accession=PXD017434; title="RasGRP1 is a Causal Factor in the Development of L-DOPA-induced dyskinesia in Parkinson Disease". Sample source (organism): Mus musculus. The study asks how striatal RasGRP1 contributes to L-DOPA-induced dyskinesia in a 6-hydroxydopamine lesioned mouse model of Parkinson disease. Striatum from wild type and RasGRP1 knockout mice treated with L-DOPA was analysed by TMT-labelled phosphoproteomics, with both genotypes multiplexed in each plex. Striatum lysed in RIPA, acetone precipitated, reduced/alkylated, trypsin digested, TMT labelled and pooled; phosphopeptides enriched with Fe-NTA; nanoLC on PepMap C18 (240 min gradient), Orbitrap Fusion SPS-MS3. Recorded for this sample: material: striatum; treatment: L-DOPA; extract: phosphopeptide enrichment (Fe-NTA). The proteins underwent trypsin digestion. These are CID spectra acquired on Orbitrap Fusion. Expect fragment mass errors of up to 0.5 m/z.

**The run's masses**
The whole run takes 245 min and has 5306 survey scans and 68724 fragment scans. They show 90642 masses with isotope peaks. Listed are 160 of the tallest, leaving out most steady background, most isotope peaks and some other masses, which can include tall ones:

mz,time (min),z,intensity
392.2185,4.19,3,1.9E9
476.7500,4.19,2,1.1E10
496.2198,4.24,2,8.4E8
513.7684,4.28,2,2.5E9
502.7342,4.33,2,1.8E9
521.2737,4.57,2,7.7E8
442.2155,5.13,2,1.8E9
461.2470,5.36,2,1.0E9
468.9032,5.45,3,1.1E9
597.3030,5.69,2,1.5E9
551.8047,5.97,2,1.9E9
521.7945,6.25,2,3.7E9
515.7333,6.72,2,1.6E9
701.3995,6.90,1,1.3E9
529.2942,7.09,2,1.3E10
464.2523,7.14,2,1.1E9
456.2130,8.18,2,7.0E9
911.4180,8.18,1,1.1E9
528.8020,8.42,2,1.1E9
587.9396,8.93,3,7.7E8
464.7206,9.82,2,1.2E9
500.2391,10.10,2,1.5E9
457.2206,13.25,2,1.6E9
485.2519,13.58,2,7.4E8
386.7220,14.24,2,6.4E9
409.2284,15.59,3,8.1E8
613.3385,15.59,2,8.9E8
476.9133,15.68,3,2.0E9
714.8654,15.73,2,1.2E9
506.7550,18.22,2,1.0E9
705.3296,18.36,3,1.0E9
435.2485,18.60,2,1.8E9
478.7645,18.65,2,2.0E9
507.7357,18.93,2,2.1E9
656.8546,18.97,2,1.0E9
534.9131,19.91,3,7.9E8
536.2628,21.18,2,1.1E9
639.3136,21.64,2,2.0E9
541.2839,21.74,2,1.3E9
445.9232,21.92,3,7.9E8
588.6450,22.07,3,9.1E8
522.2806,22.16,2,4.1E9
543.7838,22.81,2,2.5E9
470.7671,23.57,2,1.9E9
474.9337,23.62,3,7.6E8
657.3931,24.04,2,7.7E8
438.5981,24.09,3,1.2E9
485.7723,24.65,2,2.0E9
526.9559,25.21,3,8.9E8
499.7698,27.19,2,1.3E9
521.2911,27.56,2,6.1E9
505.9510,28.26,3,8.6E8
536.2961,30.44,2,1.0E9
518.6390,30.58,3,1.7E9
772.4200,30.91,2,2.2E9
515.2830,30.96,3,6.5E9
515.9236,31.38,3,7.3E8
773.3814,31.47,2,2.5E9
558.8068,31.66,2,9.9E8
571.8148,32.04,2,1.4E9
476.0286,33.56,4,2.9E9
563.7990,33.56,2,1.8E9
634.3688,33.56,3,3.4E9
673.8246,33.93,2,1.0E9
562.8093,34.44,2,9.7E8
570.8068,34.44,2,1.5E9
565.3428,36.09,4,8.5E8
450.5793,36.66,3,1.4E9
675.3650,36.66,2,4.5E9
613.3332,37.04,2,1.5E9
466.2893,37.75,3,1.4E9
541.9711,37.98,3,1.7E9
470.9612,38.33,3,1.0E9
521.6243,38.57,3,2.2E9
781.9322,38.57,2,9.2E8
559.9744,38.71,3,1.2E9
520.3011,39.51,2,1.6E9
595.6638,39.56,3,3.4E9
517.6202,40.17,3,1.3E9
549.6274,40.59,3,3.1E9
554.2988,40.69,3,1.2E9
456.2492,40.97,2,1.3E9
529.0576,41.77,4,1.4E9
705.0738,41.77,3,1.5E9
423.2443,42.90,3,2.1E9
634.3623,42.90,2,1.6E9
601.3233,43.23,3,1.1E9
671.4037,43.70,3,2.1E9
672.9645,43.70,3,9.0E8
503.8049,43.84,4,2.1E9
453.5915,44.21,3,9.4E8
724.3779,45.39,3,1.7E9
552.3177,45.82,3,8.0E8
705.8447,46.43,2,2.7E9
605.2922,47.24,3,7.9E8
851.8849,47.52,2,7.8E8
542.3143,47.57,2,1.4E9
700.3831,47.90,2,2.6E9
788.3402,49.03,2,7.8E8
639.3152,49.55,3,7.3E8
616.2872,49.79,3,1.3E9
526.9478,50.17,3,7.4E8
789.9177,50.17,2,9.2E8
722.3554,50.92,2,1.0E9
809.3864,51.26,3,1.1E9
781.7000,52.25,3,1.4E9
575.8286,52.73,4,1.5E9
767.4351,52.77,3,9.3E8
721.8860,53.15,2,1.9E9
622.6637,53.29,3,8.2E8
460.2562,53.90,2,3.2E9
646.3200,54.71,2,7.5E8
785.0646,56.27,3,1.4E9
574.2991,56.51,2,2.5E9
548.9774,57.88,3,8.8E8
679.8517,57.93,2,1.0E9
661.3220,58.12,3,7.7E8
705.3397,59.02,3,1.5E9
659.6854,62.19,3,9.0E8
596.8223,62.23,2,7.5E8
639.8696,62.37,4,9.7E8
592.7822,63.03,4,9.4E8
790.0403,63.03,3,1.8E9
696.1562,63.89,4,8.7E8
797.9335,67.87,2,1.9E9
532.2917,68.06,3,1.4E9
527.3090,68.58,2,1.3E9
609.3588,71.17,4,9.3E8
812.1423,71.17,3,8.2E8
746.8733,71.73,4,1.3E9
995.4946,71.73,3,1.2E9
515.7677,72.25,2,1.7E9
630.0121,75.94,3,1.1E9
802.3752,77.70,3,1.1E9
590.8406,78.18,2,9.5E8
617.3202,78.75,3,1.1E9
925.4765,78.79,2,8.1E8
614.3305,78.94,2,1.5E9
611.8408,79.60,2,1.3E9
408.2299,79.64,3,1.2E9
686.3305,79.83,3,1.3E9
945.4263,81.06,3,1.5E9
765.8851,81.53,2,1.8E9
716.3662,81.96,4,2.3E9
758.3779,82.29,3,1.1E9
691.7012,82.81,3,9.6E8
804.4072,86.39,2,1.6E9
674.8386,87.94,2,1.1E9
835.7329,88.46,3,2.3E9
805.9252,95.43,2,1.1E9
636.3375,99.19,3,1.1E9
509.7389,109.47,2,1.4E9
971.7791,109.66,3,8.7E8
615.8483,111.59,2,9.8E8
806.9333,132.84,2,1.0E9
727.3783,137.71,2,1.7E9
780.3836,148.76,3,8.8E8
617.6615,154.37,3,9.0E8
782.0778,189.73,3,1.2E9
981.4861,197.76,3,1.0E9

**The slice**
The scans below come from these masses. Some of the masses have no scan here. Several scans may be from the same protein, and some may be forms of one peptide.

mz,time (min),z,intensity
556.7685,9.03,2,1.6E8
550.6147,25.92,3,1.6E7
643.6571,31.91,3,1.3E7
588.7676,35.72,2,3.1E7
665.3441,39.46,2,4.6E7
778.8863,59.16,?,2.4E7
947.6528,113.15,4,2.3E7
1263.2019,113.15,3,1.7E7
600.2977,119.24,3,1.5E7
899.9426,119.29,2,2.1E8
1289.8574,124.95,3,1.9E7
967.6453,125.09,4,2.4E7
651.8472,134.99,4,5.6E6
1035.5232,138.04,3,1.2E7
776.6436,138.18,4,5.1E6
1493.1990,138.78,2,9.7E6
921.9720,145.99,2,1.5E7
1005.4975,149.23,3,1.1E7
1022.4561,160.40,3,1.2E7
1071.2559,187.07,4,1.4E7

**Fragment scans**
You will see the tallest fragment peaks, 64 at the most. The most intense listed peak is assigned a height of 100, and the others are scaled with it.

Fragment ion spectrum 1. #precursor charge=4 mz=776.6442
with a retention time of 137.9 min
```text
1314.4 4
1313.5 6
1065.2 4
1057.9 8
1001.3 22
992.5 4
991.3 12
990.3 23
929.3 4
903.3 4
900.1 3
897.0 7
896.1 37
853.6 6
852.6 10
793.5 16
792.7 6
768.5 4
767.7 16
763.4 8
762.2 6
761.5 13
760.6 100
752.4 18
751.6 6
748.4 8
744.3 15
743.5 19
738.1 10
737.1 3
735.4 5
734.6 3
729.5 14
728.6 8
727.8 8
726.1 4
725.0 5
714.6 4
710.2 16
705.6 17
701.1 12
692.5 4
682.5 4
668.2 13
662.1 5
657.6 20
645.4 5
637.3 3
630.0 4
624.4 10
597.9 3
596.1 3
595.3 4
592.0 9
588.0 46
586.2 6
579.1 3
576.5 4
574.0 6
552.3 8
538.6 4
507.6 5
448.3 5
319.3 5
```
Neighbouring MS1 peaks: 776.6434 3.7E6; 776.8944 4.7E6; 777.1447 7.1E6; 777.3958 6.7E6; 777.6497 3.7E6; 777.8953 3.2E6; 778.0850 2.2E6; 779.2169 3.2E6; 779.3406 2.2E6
Marked peaks:
ion	m/z
y3	319.3
y4	448.3
y7	903.3
y8	990.3
y9++	552.3
y11	1313.5
y11++	657.6
y12++	701.1
b3	743.5
b7++	538.6
b8++	588.0
b10++	710.2
b11++	760.6
b13++	852.6
b14++	896.1
b16++	1001.3
b17++	1057.9
y6-H3PO4	645.4
parent-H3PO4++++	752.4
y8 M+1	991.3
y11 M+1	1314.4
What it could be:
1. [+229.1629]-K[+229.1629]GVSASSVPFTPSSPLLSC[+57.0215]S[+79.9663]QEGSR: moderate
2. [+229.1629]-K[+229.1629]GVSASSVPFTPSSPLLS[+79.9663]C[+57.0215]SQEGSR: very weak

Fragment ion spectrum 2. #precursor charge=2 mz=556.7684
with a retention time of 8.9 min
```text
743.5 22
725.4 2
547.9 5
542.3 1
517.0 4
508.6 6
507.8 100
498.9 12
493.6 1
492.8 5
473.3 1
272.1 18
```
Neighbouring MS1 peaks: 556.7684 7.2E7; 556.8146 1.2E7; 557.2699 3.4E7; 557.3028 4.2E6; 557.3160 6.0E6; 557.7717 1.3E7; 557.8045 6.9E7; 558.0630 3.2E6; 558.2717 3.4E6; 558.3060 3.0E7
Marked peaks:
ion	m/z
y2	272.1
b6-H3PO4	743.5
parent-H3PO4++	507.8
parent-H2O++	547.9
What it could be:
1. [+229.1629]-TQGASS[+79.9663]PR: weak
2. [+229.1629]-T[+79.9663]QGASSPR: very weak

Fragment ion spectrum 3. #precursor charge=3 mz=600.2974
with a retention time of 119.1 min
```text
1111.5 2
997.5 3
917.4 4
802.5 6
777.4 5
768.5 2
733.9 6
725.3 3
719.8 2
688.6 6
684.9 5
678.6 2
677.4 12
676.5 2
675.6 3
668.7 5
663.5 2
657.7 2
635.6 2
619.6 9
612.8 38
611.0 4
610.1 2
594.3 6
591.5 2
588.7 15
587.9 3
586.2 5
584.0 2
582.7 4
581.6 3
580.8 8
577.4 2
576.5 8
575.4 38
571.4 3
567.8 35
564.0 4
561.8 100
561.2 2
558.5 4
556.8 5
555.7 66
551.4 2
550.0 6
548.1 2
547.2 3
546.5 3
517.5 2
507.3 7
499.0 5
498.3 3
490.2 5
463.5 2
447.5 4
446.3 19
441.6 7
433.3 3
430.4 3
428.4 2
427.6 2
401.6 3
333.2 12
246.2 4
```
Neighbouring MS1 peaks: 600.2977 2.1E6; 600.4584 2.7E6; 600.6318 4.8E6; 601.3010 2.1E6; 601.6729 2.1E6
Marked peaks:
ion	m/z
y2	246.2
y3	333.2
y4	446.3
y5	575.4
y6	688.6
y7	802.5
b2	430.4
b3	517.5
b7	997.5
b8	1111.5
b9++	612.8
b10++	677.4
b12++	777.4
y4-H2O	428.4
b8-H3PO4++	507.3
b9-H3PO4++	564.0
b11-H3PO4++	684.9
parent-H3PO4+++	567.8
y4 M+1	447.5
y5 M+1	576.5
What it could be:
1. [+229.1629]-SLSS[+79.9663]PTDNLELSAR: strong

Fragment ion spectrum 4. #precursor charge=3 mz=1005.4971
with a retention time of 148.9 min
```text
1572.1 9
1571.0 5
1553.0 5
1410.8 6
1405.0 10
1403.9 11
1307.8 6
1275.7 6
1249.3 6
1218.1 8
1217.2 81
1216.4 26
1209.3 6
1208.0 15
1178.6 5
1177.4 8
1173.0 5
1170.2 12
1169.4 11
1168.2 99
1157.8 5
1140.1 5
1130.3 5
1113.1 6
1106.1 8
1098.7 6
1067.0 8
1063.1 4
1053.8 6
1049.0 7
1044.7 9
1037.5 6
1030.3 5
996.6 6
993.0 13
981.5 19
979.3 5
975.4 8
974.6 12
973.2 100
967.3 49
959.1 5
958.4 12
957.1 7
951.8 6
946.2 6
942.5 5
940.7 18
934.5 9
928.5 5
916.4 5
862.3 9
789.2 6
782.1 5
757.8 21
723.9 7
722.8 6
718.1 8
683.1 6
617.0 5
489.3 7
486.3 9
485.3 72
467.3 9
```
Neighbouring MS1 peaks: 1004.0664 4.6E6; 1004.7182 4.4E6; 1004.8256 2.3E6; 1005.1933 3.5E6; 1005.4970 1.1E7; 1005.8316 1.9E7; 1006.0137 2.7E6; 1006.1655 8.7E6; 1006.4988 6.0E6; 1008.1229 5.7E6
Marked peaks:
ion	m/z
y2	489.3
y7	1044.7
y10	1403.9
y11	1571.0
y18++	1168.2
y19++	1216.4
b11++	722.8
b3-H3PO4	485.3
b12-H3PO4++	757.8
y8 or y19-H2O++	1208.0
parent-H3PO4+++	973.2
b3-H3PO4 M+1	486.3
y10 M+1	1405.0
What it could be:
1. [+229.1629]-ATT[+79.9663]PPNQGRPDS[+79.9663]PVYANLQELK[+229.1629]: weak
2. [+229.1629]-AT[+79.9663]TPPNQGRPDS[+79.9663]PVYANLQELK[+229.1629]: very weak

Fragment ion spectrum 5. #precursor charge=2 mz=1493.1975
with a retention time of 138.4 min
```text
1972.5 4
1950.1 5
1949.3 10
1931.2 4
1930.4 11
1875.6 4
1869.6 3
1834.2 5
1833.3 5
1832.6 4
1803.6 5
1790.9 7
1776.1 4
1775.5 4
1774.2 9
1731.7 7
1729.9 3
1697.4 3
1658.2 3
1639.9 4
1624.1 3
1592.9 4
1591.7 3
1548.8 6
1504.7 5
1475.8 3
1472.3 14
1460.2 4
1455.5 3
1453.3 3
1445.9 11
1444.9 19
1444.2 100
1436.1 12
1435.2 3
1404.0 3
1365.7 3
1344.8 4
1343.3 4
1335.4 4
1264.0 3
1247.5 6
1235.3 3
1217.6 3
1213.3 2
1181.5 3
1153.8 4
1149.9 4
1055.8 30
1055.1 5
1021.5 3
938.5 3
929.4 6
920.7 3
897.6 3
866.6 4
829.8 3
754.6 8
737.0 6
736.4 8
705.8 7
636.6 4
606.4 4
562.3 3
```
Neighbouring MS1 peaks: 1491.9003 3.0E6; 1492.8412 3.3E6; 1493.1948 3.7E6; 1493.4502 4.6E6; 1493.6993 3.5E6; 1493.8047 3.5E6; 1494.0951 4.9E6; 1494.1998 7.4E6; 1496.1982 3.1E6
Marked peaks:
ion	m/z
y3	562.3
y8	1055.8
b6	754.6
b13	1591.7
y9-NH3	1153.8
y14-H3PO4	1639.9
b6-H2O	736.4
b8-H2O	938.5
b11-H2O	1344.8
parent-H3PO4++	1444.2
What it could be:
1. [+229.1629]-HGSGADSDYENTQS[+79.9663]GDPLLGLEGK[+229.1629]: weak
2. [+229.1629]-HGSGADS[+79.9663]DYENTQSGDPLLGLEGK[+229.1629]: very weak
3. [+229.1629]-HGS[+79.9663]GADSDYENTQSGDPLLGLEGK[+229.1629]: very weak

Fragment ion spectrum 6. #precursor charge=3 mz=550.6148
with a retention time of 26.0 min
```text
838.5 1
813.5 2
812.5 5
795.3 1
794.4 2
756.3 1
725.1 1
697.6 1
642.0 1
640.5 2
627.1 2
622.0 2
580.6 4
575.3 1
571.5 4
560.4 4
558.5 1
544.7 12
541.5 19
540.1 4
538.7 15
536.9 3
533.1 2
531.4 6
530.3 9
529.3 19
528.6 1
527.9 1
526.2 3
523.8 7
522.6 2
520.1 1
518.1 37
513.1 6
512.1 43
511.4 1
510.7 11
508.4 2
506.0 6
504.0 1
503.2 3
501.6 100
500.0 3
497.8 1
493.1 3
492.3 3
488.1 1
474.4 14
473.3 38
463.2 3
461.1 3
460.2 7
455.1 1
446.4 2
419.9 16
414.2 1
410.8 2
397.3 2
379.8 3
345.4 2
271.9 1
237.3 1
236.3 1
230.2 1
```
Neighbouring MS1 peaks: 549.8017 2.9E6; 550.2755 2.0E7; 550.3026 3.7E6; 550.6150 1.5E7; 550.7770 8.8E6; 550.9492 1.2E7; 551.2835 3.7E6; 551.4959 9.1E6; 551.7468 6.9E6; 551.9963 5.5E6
Marked peaks:
ion	m/z
y2	473.3
y3	640.5
y5++	419.9
y6++	463.2
b3	541.5
b6	812.5
b8++	506.0
parent-H3PO4+++	518.1
parent-H2O+++	544.7
y2 M+1	474.4
b6 M+1	813.5
What it could be:
1. [+229.1629]-HSSPSSPTS[+79.9663]PK[+229.1629]: strong

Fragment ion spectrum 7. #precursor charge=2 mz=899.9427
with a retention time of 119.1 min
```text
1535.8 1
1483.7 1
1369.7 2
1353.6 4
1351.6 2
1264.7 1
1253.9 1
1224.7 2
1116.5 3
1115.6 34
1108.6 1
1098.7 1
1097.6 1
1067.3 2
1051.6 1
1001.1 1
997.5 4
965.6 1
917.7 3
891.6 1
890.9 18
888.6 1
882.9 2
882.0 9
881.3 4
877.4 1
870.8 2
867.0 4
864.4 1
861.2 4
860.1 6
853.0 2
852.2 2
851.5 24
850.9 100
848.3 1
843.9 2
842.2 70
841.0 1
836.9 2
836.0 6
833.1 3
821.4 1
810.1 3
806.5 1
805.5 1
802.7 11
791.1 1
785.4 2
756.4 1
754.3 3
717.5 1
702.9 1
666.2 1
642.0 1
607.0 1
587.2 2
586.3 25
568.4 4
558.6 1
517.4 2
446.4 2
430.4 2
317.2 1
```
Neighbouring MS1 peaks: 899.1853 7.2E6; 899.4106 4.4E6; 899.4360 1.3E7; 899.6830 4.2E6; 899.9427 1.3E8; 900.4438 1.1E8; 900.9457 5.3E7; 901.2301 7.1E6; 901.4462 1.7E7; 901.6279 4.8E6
The same neutral mass as scan 3, at another charge and at about the same time. Recurring here: that scan's b3, b7, y4 and y7.
Marked peaks:
ion	m/z
y4	446.4
y7	802.7
y8	917.7
y10	1115.6
b3	517.4
b7	997.5
b10	1353.6
b4-H3PO4	586.3
parent-H3PO4++	850.9
parent-H2O++	890.9
b4-H3PO4 M+1	587.2
y10 M+1	1116.5
What it could be:
1. [+229.1629]-SLSS[+79.9663]PTDNLELSAR: very strong

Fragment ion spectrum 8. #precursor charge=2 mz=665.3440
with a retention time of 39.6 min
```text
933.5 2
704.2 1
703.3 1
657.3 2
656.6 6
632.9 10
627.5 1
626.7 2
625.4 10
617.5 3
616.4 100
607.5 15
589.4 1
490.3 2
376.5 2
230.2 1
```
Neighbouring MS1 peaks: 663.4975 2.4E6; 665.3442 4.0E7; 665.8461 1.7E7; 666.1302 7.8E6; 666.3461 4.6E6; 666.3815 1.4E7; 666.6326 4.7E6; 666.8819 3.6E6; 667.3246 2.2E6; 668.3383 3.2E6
Marked peaks:
ion	m/z
y2	490.3
y3	589.4
parent-H3PO4++	616.4
What it could be:
1. [+229.1629]-S[+79.9663]TENVNK[+229.1629]: strong
2. [+229.1629]-ST[+79.9663]ENVNK[+229.1629]: very weak

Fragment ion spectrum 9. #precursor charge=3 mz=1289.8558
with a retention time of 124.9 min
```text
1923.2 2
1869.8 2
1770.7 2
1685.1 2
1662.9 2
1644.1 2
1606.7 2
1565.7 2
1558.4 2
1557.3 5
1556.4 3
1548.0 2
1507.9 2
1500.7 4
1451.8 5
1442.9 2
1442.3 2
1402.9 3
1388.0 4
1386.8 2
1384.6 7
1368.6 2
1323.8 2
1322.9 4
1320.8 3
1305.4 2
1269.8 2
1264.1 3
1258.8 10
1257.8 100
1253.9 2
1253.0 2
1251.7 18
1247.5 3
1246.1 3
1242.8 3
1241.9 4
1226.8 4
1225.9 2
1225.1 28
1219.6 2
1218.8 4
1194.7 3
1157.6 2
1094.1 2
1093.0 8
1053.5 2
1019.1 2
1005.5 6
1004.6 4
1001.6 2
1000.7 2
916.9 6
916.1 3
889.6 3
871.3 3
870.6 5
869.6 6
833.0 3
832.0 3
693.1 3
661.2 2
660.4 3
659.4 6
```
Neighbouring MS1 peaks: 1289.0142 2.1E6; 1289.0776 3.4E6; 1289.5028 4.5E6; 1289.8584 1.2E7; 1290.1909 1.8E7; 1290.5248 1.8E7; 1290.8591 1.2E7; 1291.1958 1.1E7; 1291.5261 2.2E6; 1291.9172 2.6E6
Marked peaks:
ion	m/z
y7	659.4
y9	869.6
y24++	1368.6
b6	889.6
b7	1004.6
b9	1269.8
b10	1384.6
b12	1662.9
b12++	832.0
b9-H2O	1251.7
b21-H3PO4++	1322.9
b22-H3PO4++	1386.8
b25-H3PO4++	1556.4
y7 M+1	660.4
What it could be:
1. [+229.1629]-SQSELDDQHDYDS[+79.9663]VASDEDT[+79.9663]DQEPLPSAGATR: weak
2. [+229.1629]-SQSELDDQHDYDS[+79.9663]VAS[+79.9663]DEDTDQEPLPSAGATR: very weak
3. [+229.1629]-SQSELDDQHDYDSVAS[+79.9663]DEDT[+79.9663]DQEPLPSAGATR: very weak

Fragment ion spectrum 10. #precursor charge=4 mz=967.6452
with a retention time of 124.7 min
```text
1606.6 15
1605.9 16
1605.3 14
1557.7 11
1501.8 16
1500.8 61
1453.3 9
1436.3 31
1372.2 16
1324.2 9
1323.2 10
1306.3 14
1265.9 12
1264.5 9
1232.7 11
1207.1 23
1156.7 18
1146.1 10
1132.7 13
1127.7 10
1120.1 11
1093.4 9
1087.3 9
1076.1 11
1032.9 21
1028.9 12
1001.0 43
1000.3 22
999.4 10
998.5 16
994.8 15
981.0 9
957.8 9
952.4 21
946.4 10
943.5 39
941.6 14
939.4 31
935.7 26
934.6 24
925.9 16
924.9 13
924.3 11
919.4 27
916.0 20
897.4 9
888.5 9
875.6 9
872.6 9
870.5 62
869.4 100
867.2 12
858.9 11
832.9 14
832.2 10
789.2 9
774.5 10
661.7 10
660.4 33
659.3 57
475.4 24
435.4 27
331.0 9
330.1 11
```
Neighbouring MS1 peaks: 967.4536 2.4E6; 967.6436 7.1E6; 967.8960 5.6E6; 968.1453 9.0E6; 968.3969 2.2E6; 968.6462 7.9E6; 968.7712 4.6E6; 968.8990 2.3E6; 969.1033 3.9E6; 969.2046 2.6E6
Marked peaks:
ion	m/z
y5	475.4
y7	659.3
y9	869.4
y9++	435.4
y10	998.5
b8	1132.7
b12++	832.2
b13++	875.6
b14++	924.9
b25++	1605.3
y17-H3PO4++	925.9
y3-NH3 or y7++	330.1
b5 or b11++	774.5
parent-H3PO4++++	943.5
y9 M+1	870.5
y10 M+1	999.4
What it could be:
1. [+229.1629]-SQSELDDQHDYDSVAS[+79.9663]DEDT[+79.9663]DQEPLPSAGATR: weak
2. [+229.1629]-SQSELDDQHDYDS[+79.9663]VASDEDT[+79.9663]DQEPLPSAGATR: very weak
3. [+229.1629]-SQSELDDQHDYDS[+79.9663]VAS[+79.9663]DEDTDQEPLPSAGATR: very weak

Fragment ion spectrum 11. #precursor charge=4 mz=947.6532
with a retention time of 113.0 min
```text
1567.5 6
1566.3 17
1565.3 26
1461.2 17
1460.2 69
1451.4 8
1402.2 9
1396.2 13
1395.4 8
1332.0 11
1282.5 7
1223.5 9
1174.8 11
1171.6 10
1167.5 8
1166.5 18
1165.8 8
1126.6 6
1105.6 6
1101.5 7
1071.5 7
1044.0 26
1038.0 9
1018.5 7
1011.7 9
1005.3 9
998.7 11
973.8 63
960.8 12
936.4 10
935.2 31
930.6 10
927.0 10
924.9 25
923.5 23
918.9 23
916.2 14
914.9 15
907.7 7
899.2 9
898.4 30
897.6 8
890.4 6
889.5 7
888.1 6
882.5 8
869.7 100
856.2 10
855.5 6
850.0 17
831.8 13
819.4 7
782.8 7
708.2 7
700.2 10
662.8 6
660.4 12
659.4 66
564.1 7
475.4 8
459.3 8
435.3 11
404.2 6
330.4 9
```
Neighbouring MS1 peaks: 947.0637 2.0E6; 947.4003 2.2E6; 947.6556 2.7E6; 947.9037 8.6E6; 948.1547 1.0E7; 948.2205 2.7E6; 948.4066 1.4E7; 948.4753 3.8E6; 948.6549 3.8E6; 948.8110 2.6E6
Marked peaks:
ion	m/z
y4	404.2
y5	475.4
y7	659.4
y9	869.7
y9++	435.3
y10	998.7
y11	1126.6
y11++	564.1
y17++	935.2
b6	889.5
b14++	924.9
b15++	960.8
b16++	1044.0
b17++	1101.5
b18++	1166.5
b19++	1223.5
b23++	1460.2
b25++	1565.3
b19-H3PO4++	1174.8
b21-H3PO4++	1282.5
b23-H2O++	1451.4
y7++ or y3-NH3	330.4
parent-H3PO4++++	923.5
y7 M+1	660.4
What it could be:
1. [+229.1629]-SQSELDDQHDYDSVAS[+79.9663]DEDTDQEPLPSAGATR: weak
2. [+229.1629]-SQSELDDQHDYDS[+79.9663]VASDEDTDQEPLPSAGATR: very weak
3. [+229.1629]-SQSELDDQHDY[+79.9663]DSVASDEDTDQEPLPSAGATR: very weak

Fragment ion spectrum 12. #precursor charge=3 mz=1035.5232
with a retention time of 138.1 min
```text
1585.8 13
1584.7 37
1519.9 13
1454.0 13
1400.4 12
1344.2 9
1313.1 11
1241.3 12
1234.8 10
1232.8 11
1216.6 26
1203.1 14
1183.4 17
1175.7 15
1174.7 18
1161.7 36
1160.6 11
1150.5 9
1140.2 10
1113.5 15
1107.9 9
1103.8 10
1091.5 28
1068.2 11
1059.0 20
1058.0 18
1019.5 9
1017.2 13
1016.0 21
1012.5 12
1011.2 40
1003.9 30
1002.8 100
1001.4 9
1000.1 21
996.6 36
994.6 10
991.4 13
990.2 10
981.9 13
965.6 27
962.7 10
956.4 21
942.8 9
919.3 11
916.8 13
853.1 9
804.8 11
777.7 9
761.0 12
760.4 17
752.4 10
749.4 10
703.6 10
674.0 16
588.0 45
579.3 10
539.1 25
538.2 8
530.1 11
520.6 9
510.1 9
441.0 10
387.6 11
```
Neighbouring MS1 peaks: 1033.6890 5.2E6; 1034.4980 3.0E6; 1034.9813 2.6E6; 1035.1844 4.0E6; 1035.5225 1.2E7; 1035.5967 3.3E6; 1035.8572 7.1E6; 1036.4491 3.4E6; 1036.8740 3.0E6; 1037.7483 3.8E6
Marked peaks:
ion	m/z
y8	990.2
y10	1216.6
y12	1400.4
y14	1584.7
y17++	965.6
y19++	1059.0
b8	1174.7
b8++	588.0
b11	1519.9
b11++	760.4
b16++	1001.4
b22-H3PO4++	1344.2
y16++ or y17-H3PO4++	916.8
parent-H3PO4+++	1002.8
b8 M+1	1175.7
y14 M+1	1585.8
What it could be:
1. [+229.1629]-K[+229.1629]GVSASSVPFTPSSPLLSC[+57.0215]S[+79.9663]QEGSR picked at isotope +1: very weak
2. [+229.1629]-K[+229.1629]GVSASSVPFTPSSPLLS[+79.9663]C[+57.0215]SQEGSR picked at isotope +1: very weak
3. [+229.1629]-K[+229.1629]GVSASSVPFTPSSPLLSC[+57.0215]SQEGS[+79.9663]R picked at isotope +1: very weak

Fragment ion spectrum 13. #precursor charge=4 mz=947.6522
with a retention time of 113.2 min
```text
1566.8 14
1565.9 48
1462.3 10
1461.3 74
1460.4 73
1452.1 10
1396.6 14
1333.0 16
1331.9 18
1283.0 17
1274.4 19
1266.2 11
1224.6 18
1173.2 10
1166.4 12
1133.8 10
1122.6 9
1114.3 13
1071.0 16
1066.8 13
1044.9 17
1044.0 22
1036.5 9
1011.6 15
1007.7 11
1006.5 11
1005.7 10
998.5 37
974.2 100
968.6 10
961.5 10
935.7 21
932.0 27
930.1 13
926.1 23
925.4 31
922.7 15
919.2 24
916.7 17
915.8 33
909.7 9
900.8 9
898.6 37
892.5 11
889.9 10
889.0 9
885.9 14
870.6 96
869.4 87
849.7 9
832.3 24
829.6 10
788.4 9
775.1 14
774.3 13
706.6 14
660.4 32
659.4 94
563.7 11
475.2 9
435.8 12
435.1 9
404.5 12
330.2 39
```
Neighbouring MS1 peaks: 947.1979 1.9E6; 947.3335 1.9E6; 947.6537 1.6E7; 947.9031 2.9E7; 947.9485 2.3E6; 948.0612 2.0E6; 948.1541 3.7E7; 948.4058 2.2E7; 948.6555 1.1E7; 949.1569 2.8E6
Marked peaks:
ion	m/z
y5	475.2
y7	659.4
y9	869.4
y10	998.5
y27+++	1005.7
b5	774.3
b13++	915.8
b16++	1044.0
b18++	1166.4
b20++	1274.4
b21++	1331.9
b23++	1460.4
y12-NH3	1224.6
y7++ or y3-NH3	330.2
y7 M+1	660.4
What it could be:
1. [+229.1629]-SQSELDDQHDY[+79.9663]DSVASDEDTDQEPLPSAGATR: weak
2. [+229.1629]-SQSELDDQHDYDSVAS[+79.9663]DEDTDQEPLPSAGATR: very weak
3. [+229.1629]-SQSELDDQHDYDS[+79.9663]VASDEDTDQEPLPSAGATR: very weak
4. [+229.1629]-SQS[+79.9663]ELDDQHDYDSVASDEDTDQEPLPSAGATR: very weak

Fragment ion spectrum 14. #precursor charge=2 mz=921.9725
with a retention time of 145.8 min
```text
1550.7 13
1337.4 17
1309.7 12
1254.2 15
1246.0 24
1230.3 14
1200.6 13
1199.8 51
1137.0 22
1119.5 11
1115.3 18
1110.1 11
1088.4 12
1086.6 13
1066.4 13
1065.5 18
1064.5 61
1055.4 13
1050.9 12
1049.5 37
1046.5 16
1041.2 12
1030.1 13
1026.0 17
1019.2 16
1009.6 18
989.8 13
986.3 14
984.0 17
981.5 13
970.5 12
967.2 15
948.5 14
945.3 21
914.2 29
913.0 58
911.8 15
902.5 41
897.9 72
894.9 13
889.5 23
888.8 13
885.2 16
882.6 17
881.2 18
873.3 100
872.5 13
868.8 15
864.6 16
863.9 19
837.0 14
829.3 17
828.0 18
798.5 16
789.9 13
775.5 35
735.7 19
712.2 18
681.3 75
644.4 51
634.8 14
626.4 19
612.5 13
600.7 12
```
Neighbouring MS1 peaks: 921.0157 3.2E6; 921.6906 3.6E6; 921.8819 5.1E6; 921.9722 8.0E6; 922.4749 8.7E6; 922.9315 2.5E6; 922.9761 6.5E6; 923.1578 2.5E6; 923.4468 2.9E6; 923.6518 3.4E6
Marked peaks:
ion	m/z
y6	644.4
y10	1064.5
b3	612.5
b7	1086.6
b8	1199.8
y6-H2O	626.4
b4-H3PO4	681.3
b12-H3PO4++	735.7
parent-H3PO4++	873.3
parent-H2O++	913.0
y10 M+1	1065.5
What it could be:
1. [+229.1629]-PRES[+79.9663]PPLLPLGTPC[+57.0215]: very weak

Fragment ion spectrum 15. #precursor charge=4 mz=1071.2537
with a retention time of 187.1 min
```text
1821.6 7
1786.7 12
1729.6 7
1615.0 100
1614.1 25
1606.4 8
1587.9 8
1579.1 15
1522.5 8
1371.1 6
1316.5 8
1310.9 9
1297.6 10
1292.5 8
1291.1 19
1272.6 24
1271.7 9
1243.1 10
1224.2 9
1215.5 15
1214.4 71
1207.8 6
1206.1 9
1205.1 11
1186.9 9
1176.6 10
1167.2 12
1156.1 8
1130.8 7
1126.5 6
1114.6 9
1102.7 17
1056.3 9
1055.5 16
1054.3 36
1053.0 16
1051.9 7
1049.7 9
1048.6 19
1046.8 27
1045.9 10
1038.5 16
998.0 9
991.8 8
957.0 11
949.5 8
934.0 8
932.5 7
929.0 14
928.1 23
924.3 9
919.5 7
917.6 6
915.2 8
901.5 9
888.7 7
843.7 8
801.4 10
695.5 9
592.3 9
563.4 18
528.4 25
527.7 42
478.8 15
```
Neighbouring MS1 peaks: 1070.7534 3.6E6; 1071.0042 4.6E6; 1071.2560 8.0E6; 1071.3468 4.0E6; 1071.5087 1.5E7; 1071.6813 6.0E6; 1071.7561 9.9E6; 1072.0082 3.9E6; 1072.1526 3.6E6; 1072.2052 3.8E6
Marked peaks:
ion	m/z
y3	592.3
y7	1054.3
y7++	527.7
y8++	563.4
y14++	928.1
b6	901.5
b20++	1214.4
b25++	1522.5
b26++	1579.1
b27++	1614.1
y7-H3PO4++	478.8
y15-H3PO4++	957.0
y27-H3PO4++	1606.4
b10-H2O	1271.7
b10-NH3	1272.6
b20-H2O++	1205.1
parent-H3PO4++++	1046.8
y7 M+1	1055.5
What it could be:
1. [+229.1629]-ELNSEVASETESTVDSEFSRPQFEDLAPS[+79.9663]PTSEK[+229.1629] picked at isotope +1: weak
2. [+229.1629]-ELNSEVASETESTVDSEFSRPQFEDLAPSPT[+79.9663]SEK[+229.1629] picked at isotope +1: very weak
3. [+229.1629]-ELNSEVASETESTVDSEFSRPQFEDLAPSPTS[+79.9663]EK[+229.1629] picked at isotope +1: very weak
4. [+229.1629]-ELN[+0.9840]SEVASETESTVDSEFSRPQFEDLAPSPT[+79.9663]SEK[+229.1629]: very weak

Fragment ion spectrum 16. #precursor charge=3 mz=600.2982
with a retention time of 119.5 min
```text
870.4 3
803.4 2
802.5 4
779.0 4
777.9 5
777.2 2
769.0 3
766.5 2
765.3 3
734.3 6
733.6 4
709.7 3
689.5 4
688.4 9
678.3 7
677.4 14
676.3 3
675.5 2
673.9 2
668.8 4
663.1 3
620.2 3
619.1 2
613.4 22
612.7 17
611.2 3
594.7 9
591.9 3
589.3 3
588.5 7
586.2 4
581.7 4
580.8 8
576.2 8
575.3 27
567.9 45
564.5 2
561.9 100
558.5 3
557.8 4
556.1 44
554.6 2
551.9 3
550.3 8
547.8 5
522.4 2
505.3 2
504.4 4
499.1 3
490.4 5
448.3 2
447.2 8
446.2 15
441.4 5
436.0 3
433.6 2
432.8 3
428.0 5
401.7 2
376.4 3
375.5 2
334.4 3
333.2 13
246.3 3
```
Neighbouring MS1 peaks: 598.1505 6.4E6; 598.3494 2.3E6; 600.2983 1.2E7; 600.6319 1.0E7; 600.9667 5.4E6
Same precursor as scan 3 and at about the same time. Recurring here: that scan's b9++, b10++, y3, y4, y5, y6 and y7.
Marked peaks:
ion	m/z
y3	333.2
y4	446.2
y5	575.3
y6	688.4
y7	802.5
y7++	401.7
b8++	556.1
b9++	612.7
b10++	677.4
parent-H3PO4+++	567.9
y5 M+1	576.2
y6 M+1	689.5
y7 M+1	803.4
What it could be:
1. [+229.1629]-SLSS[+79.9663]PTDNLELSAR: moderate
2. [+229.1629]-SLS[+79.9663]SPTDNLELSAR: very weak
3. [+229.1629]-SLSSPT[+79.9663]DNLELSAR: very weak
4. [+229.1629]-S[+79.9663]LSSPTDNLELSAR: very weak

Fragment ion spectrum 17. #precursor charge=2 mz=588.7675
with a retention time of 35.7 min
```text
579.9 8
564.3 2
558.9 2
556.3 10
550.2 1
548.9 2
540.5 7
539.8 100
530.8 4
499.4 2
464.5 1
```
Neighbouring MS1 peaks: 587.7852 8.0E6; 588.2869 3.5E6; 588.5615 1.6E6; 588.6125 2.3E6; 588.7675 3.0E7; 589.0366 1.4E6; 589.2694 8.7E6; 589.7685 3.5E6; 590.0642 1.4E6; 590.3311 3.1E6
Marked peaks:
ion	m/z
b3-H3PO4	499.4
parent-H3PO4++	539.8
parent-H2O++	579.9
What it could be:
1. [+229.1629]-SLS[+79.9663]C[+57.0215]ASSR: very weak
2. [+229.1629]-S[+79.9663]LSC[+57.0215]ASSR: very weak

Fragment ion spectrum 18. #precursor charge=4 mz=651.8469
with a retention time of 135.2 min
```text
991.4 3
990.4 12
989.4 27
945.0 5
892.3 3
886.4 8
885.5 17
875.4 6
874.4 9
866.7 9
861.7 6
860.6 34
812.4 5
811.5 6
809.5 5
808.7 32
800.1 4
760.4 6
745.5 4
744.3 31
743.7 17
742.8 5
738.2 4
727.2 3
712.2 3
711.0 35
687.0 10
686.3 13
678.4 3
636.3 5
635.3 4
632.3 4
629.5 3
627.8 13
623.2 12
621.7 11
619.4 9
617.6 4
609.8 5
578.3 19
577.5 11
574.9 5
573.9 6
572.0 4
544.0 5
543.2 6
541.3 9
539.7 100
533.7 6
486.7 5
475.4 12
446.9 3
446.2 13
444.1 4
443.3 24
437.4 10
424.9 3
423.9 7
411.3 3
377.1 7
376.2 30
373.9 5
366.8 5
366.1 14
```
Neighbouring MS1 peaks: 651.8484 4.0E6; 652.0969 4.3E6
Marked peaks:
ion	m/z
y1	376.2
y2	475.4
y6	885.5
y6++	443.3
y8++	686.3
y10++	808.7
y10+++	539.7
b4	727.2
b5	874.4
b6	989.4
b10++	860.6
b10-H3PO4++	811.5
y1 M+1	377.1
b5 M+1	875.4
y6 M+1	886.4
b6 M+1	990.4
What it could be:
1. [+229.1629]-TQS[+79.9663]TFDPFEK[+229.1629]PANQVK[+229.1629]: weak
2. [+229.1629]-T[+79.9663]QSTFDPFEK[+229.1629]PANQVK[+229.1629]: very weak
3. [+229.1629]-TQST[+79.9663]FDPFEK[+229.1629]PANQVK[+229.1629]: very weak

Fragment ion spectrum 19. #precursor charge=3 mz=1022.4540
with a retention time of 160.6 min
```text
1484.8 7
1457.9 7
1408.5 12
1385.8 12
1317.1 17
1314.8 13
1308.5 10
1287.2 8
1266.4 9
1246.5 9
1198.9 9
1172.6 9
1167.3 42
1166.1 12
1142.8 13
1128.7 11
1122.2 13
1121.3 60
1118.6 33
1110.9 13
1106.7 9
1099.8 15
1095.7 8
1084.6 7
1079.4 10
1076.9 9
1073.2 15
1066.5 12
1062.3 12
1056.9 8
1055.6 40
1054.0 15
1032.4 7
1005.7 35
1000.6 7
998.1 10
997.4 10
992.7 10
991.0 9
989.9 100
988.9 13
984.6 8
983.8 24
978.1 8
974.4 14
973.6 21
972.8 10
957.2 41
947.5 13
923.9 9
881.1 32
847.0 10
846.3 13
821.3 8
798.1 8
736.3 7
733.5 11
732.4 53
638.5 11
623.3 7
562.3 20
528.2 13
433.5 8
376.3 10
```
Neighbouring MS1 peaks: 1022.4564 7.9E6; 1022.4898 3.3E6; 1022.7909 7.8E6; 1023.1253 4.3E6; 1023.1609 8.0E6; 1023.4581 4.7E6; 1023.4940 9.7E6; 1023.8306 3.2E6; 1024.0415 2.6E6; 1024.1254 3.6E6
Marked peaks:
ion	m/z
y1	376.3
y3	562.3
y5	732.4
y8	1055.6
y11	1314.8
b10	1408.5
b18++	1110.9
b19++	1167.3
b22++	1317.1
b6-H3PO4	736.3
b16-H3PO4++	957.2
b18-H3PO4++	1062.3
b19-H3PO4++	1118.6
b16++ or b17-H3PO4++	1005.7
parent-H3PO4+++	989.9
y5 M+1	733.5
What it could be:
1. [+229.1629]-HGS[+79.9663]GADS[+79.9663]DYENTQSGDPLLGLEGK[+229.1629]: very weak
2. [+229.1629]-HGS[+79.9663]GADSDY[+79.9663]ENTQSGDPLLGLEGK[+229.1629]: very weak
3. [+229.1629]-HGSGADS[+79.9663]DY[+79.9663]ENTQSGDPLLGLEGK[+229.1629]: very weak
4. [+229.1629]-HGS[+79.9663]GADSDYENT[+79.9663]QSGDPLLGLEGK[+229.1629]: very weak

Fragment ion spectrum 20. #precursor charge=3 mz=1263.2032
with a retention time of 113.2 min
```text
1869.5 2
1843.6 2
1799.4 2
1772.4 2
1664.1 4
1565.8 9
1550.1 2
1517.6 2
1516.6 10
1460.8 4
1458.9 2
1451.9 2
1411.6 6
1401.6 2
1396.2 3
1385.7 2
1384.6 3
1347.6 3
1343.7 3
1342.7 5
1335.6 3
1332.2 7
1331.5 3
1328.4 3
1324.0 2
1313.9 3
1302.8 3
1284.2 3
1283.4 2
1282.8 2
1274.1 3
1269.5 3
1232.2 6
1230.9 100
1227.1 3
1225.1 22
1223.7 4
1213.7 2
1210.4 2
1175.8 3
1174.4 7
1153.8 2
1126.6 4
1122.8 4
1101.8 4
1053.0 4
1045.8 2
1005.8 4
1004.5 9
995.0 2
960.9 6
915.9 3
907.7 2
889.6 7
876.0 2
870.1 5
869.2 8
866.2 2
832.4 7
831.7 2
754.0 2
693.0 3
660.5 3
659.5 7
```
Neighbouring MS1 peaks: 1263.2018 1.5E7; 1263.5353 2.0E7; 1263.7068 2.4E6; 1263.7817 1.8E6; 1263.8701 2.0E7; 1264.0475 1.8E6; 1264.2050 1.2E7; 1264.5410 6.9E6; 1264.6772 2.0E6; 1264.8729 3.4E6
Marked peaks:
ion	m/z
y7	659.5
y9	869.2
y11	1126.6
y13	1342.7
b6	889.6
b7	1004.5
b9	1269.5
b10	1384.6
b10++	693.0
b20++	1274.1
b21++	1331.5
y22-H3PO4++	1153.8
b16-H3PO4++	995.0
b20-H3PO4++	1225.1
b21-H3PO4++	1282.8
b25-H3PO4++	1516.6
parent-H3PO4+++	1230.9
y7 M+1	660.5
y9 M+1	870.1
b10 M+1	1385.7
What it could be:
1. [+229.1629]-SQSELDDQHDYDS[+79.9663]VASDEDTDQEPLPSAGATR: moderate
2. [+229.1629]-SQSELDDQHDYDSVAS[+79.9663]DEDTDQEPLPSAGATR: very weak

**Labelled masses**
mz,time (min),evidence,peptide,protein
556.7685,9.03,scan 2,[+229.1629]-TQGASS[+79.9663]PR (only a guess),"Dtna, if the peptide is right"
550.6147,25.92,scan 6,[+229.1629]-HSSPSSPTS[+79.9663]PK[+229.1629],Cdk14
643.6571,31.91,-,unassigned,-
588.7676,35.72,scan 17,[+229.1629]-SLS[+79.9663]C[+57.0215]ASSR (only a guess),"Dtna, if the peptide is right"
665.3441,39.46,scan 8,[+229.1629]-S[+79.9663]TENVNK[+229.1629] (site uncertain),Arhgap12
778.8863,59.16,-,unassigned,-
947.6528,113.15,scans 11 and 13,[+229.1629]-SQSELDDQHDYDSVAS[+79.9663]DEDTDQEPLPSAGATR (only a guess),"Git1, if the peptide is right"
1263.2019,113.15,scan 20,[+229.1629]-SQSELDDQHDYDS[+79.9663]VASDEDTDQEPLPSAGATR (site uncertain),Git1
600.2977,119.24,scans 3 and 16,[+229.1629]-SLSS[+79.9663]PTDNLELSAR,Git1
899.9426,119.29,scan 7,[+229.1629]-SLSS[+79.9663]PTDNLELSAR,Git1
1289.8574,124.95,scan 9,[+229.1629]-SQSELDDQHDYDS[+79.9663]VASDEDT[+79.9663]DQEPLPSAGATR (site uncertain),Git1
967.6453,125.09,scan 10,[+229.1629]-SQSELDDQHDYDSVAS[+79.9663]DEDT[+79.9663]DQEPLPSAGATR (site uncertain),Git1
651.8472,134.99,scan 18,[+229.1629]-TQS[+79.9663]TFDPFEK[+229.1629]PANQVK[+229.1629] (site uncertain),Cdk14
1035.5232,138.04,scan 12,[+229.1629]-K[+229.1629]GVSASSVPFTPSSPLLSC[+57.0215]S[+79.9663]QEGSR picked at isotope +1 (site uncertain),Git1
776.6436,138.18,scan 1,[+229.1629]-K[+229.1629]GVSASSVPFTPSSPLLSC[+57.0215]S[+79.9663]QEGSR (site uncertain),Git1
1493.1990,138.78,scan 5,[+229.1629]-HGSGADSDYENTQS[+79.9663]GDPLLGLEGK[+229.1629] (site uncertain),Git1
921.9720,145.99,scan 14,[+229.1629]-PRES[+79.9663]PPLLPLGTPC[+57.0215] (only a guess),"Gpr37l1, if the peptide is right"
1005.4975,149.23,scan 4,[+229.1629]-ATT[+79.9663]PPNQGRPDS[+79.9663]PVYANLQELK[+229.1629] (site uncertain),Arhgap12
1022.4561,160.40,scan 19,[+229.1629]-HGS[+79.9663]GADS[+79.9663]DYENTQSGDPLLGLEGK[+229.1629] (only a guess),"Git1, if the peptide is right"
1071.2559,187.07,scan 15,[+229.1629]-ELNSEVASETESTVDSEFSRPQFEDLAPS[+79.9663]PTSEK[+229.1629] picked at isotope +1 (modification uncertain),Dtna

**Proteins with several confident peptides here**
- Scans 1, 3, 5, 7, 9, 10, 12, 16 and 20: 4 peptides of ARF GTPase-activating protein GIT1 (Git1, Q68FF6). These scans cover residues 368-413, 567-591 and 599-622 of its 770 residues. Scans 11, 13 and 19 may belong here too.
- Scans 4 and 8: 2 peptides of Rho GTPase-activating protein 12 (Arhgap12, Q8C0D4). These scans cover residues 101-107 and 227-248 of its 838 residues.
- Scans 6 and 18: 2 peptides of Cyclin-dependent kinase 14 (Cdk14, O35495). These scans cover residues 76-91 and 118-128 of its 469 residues.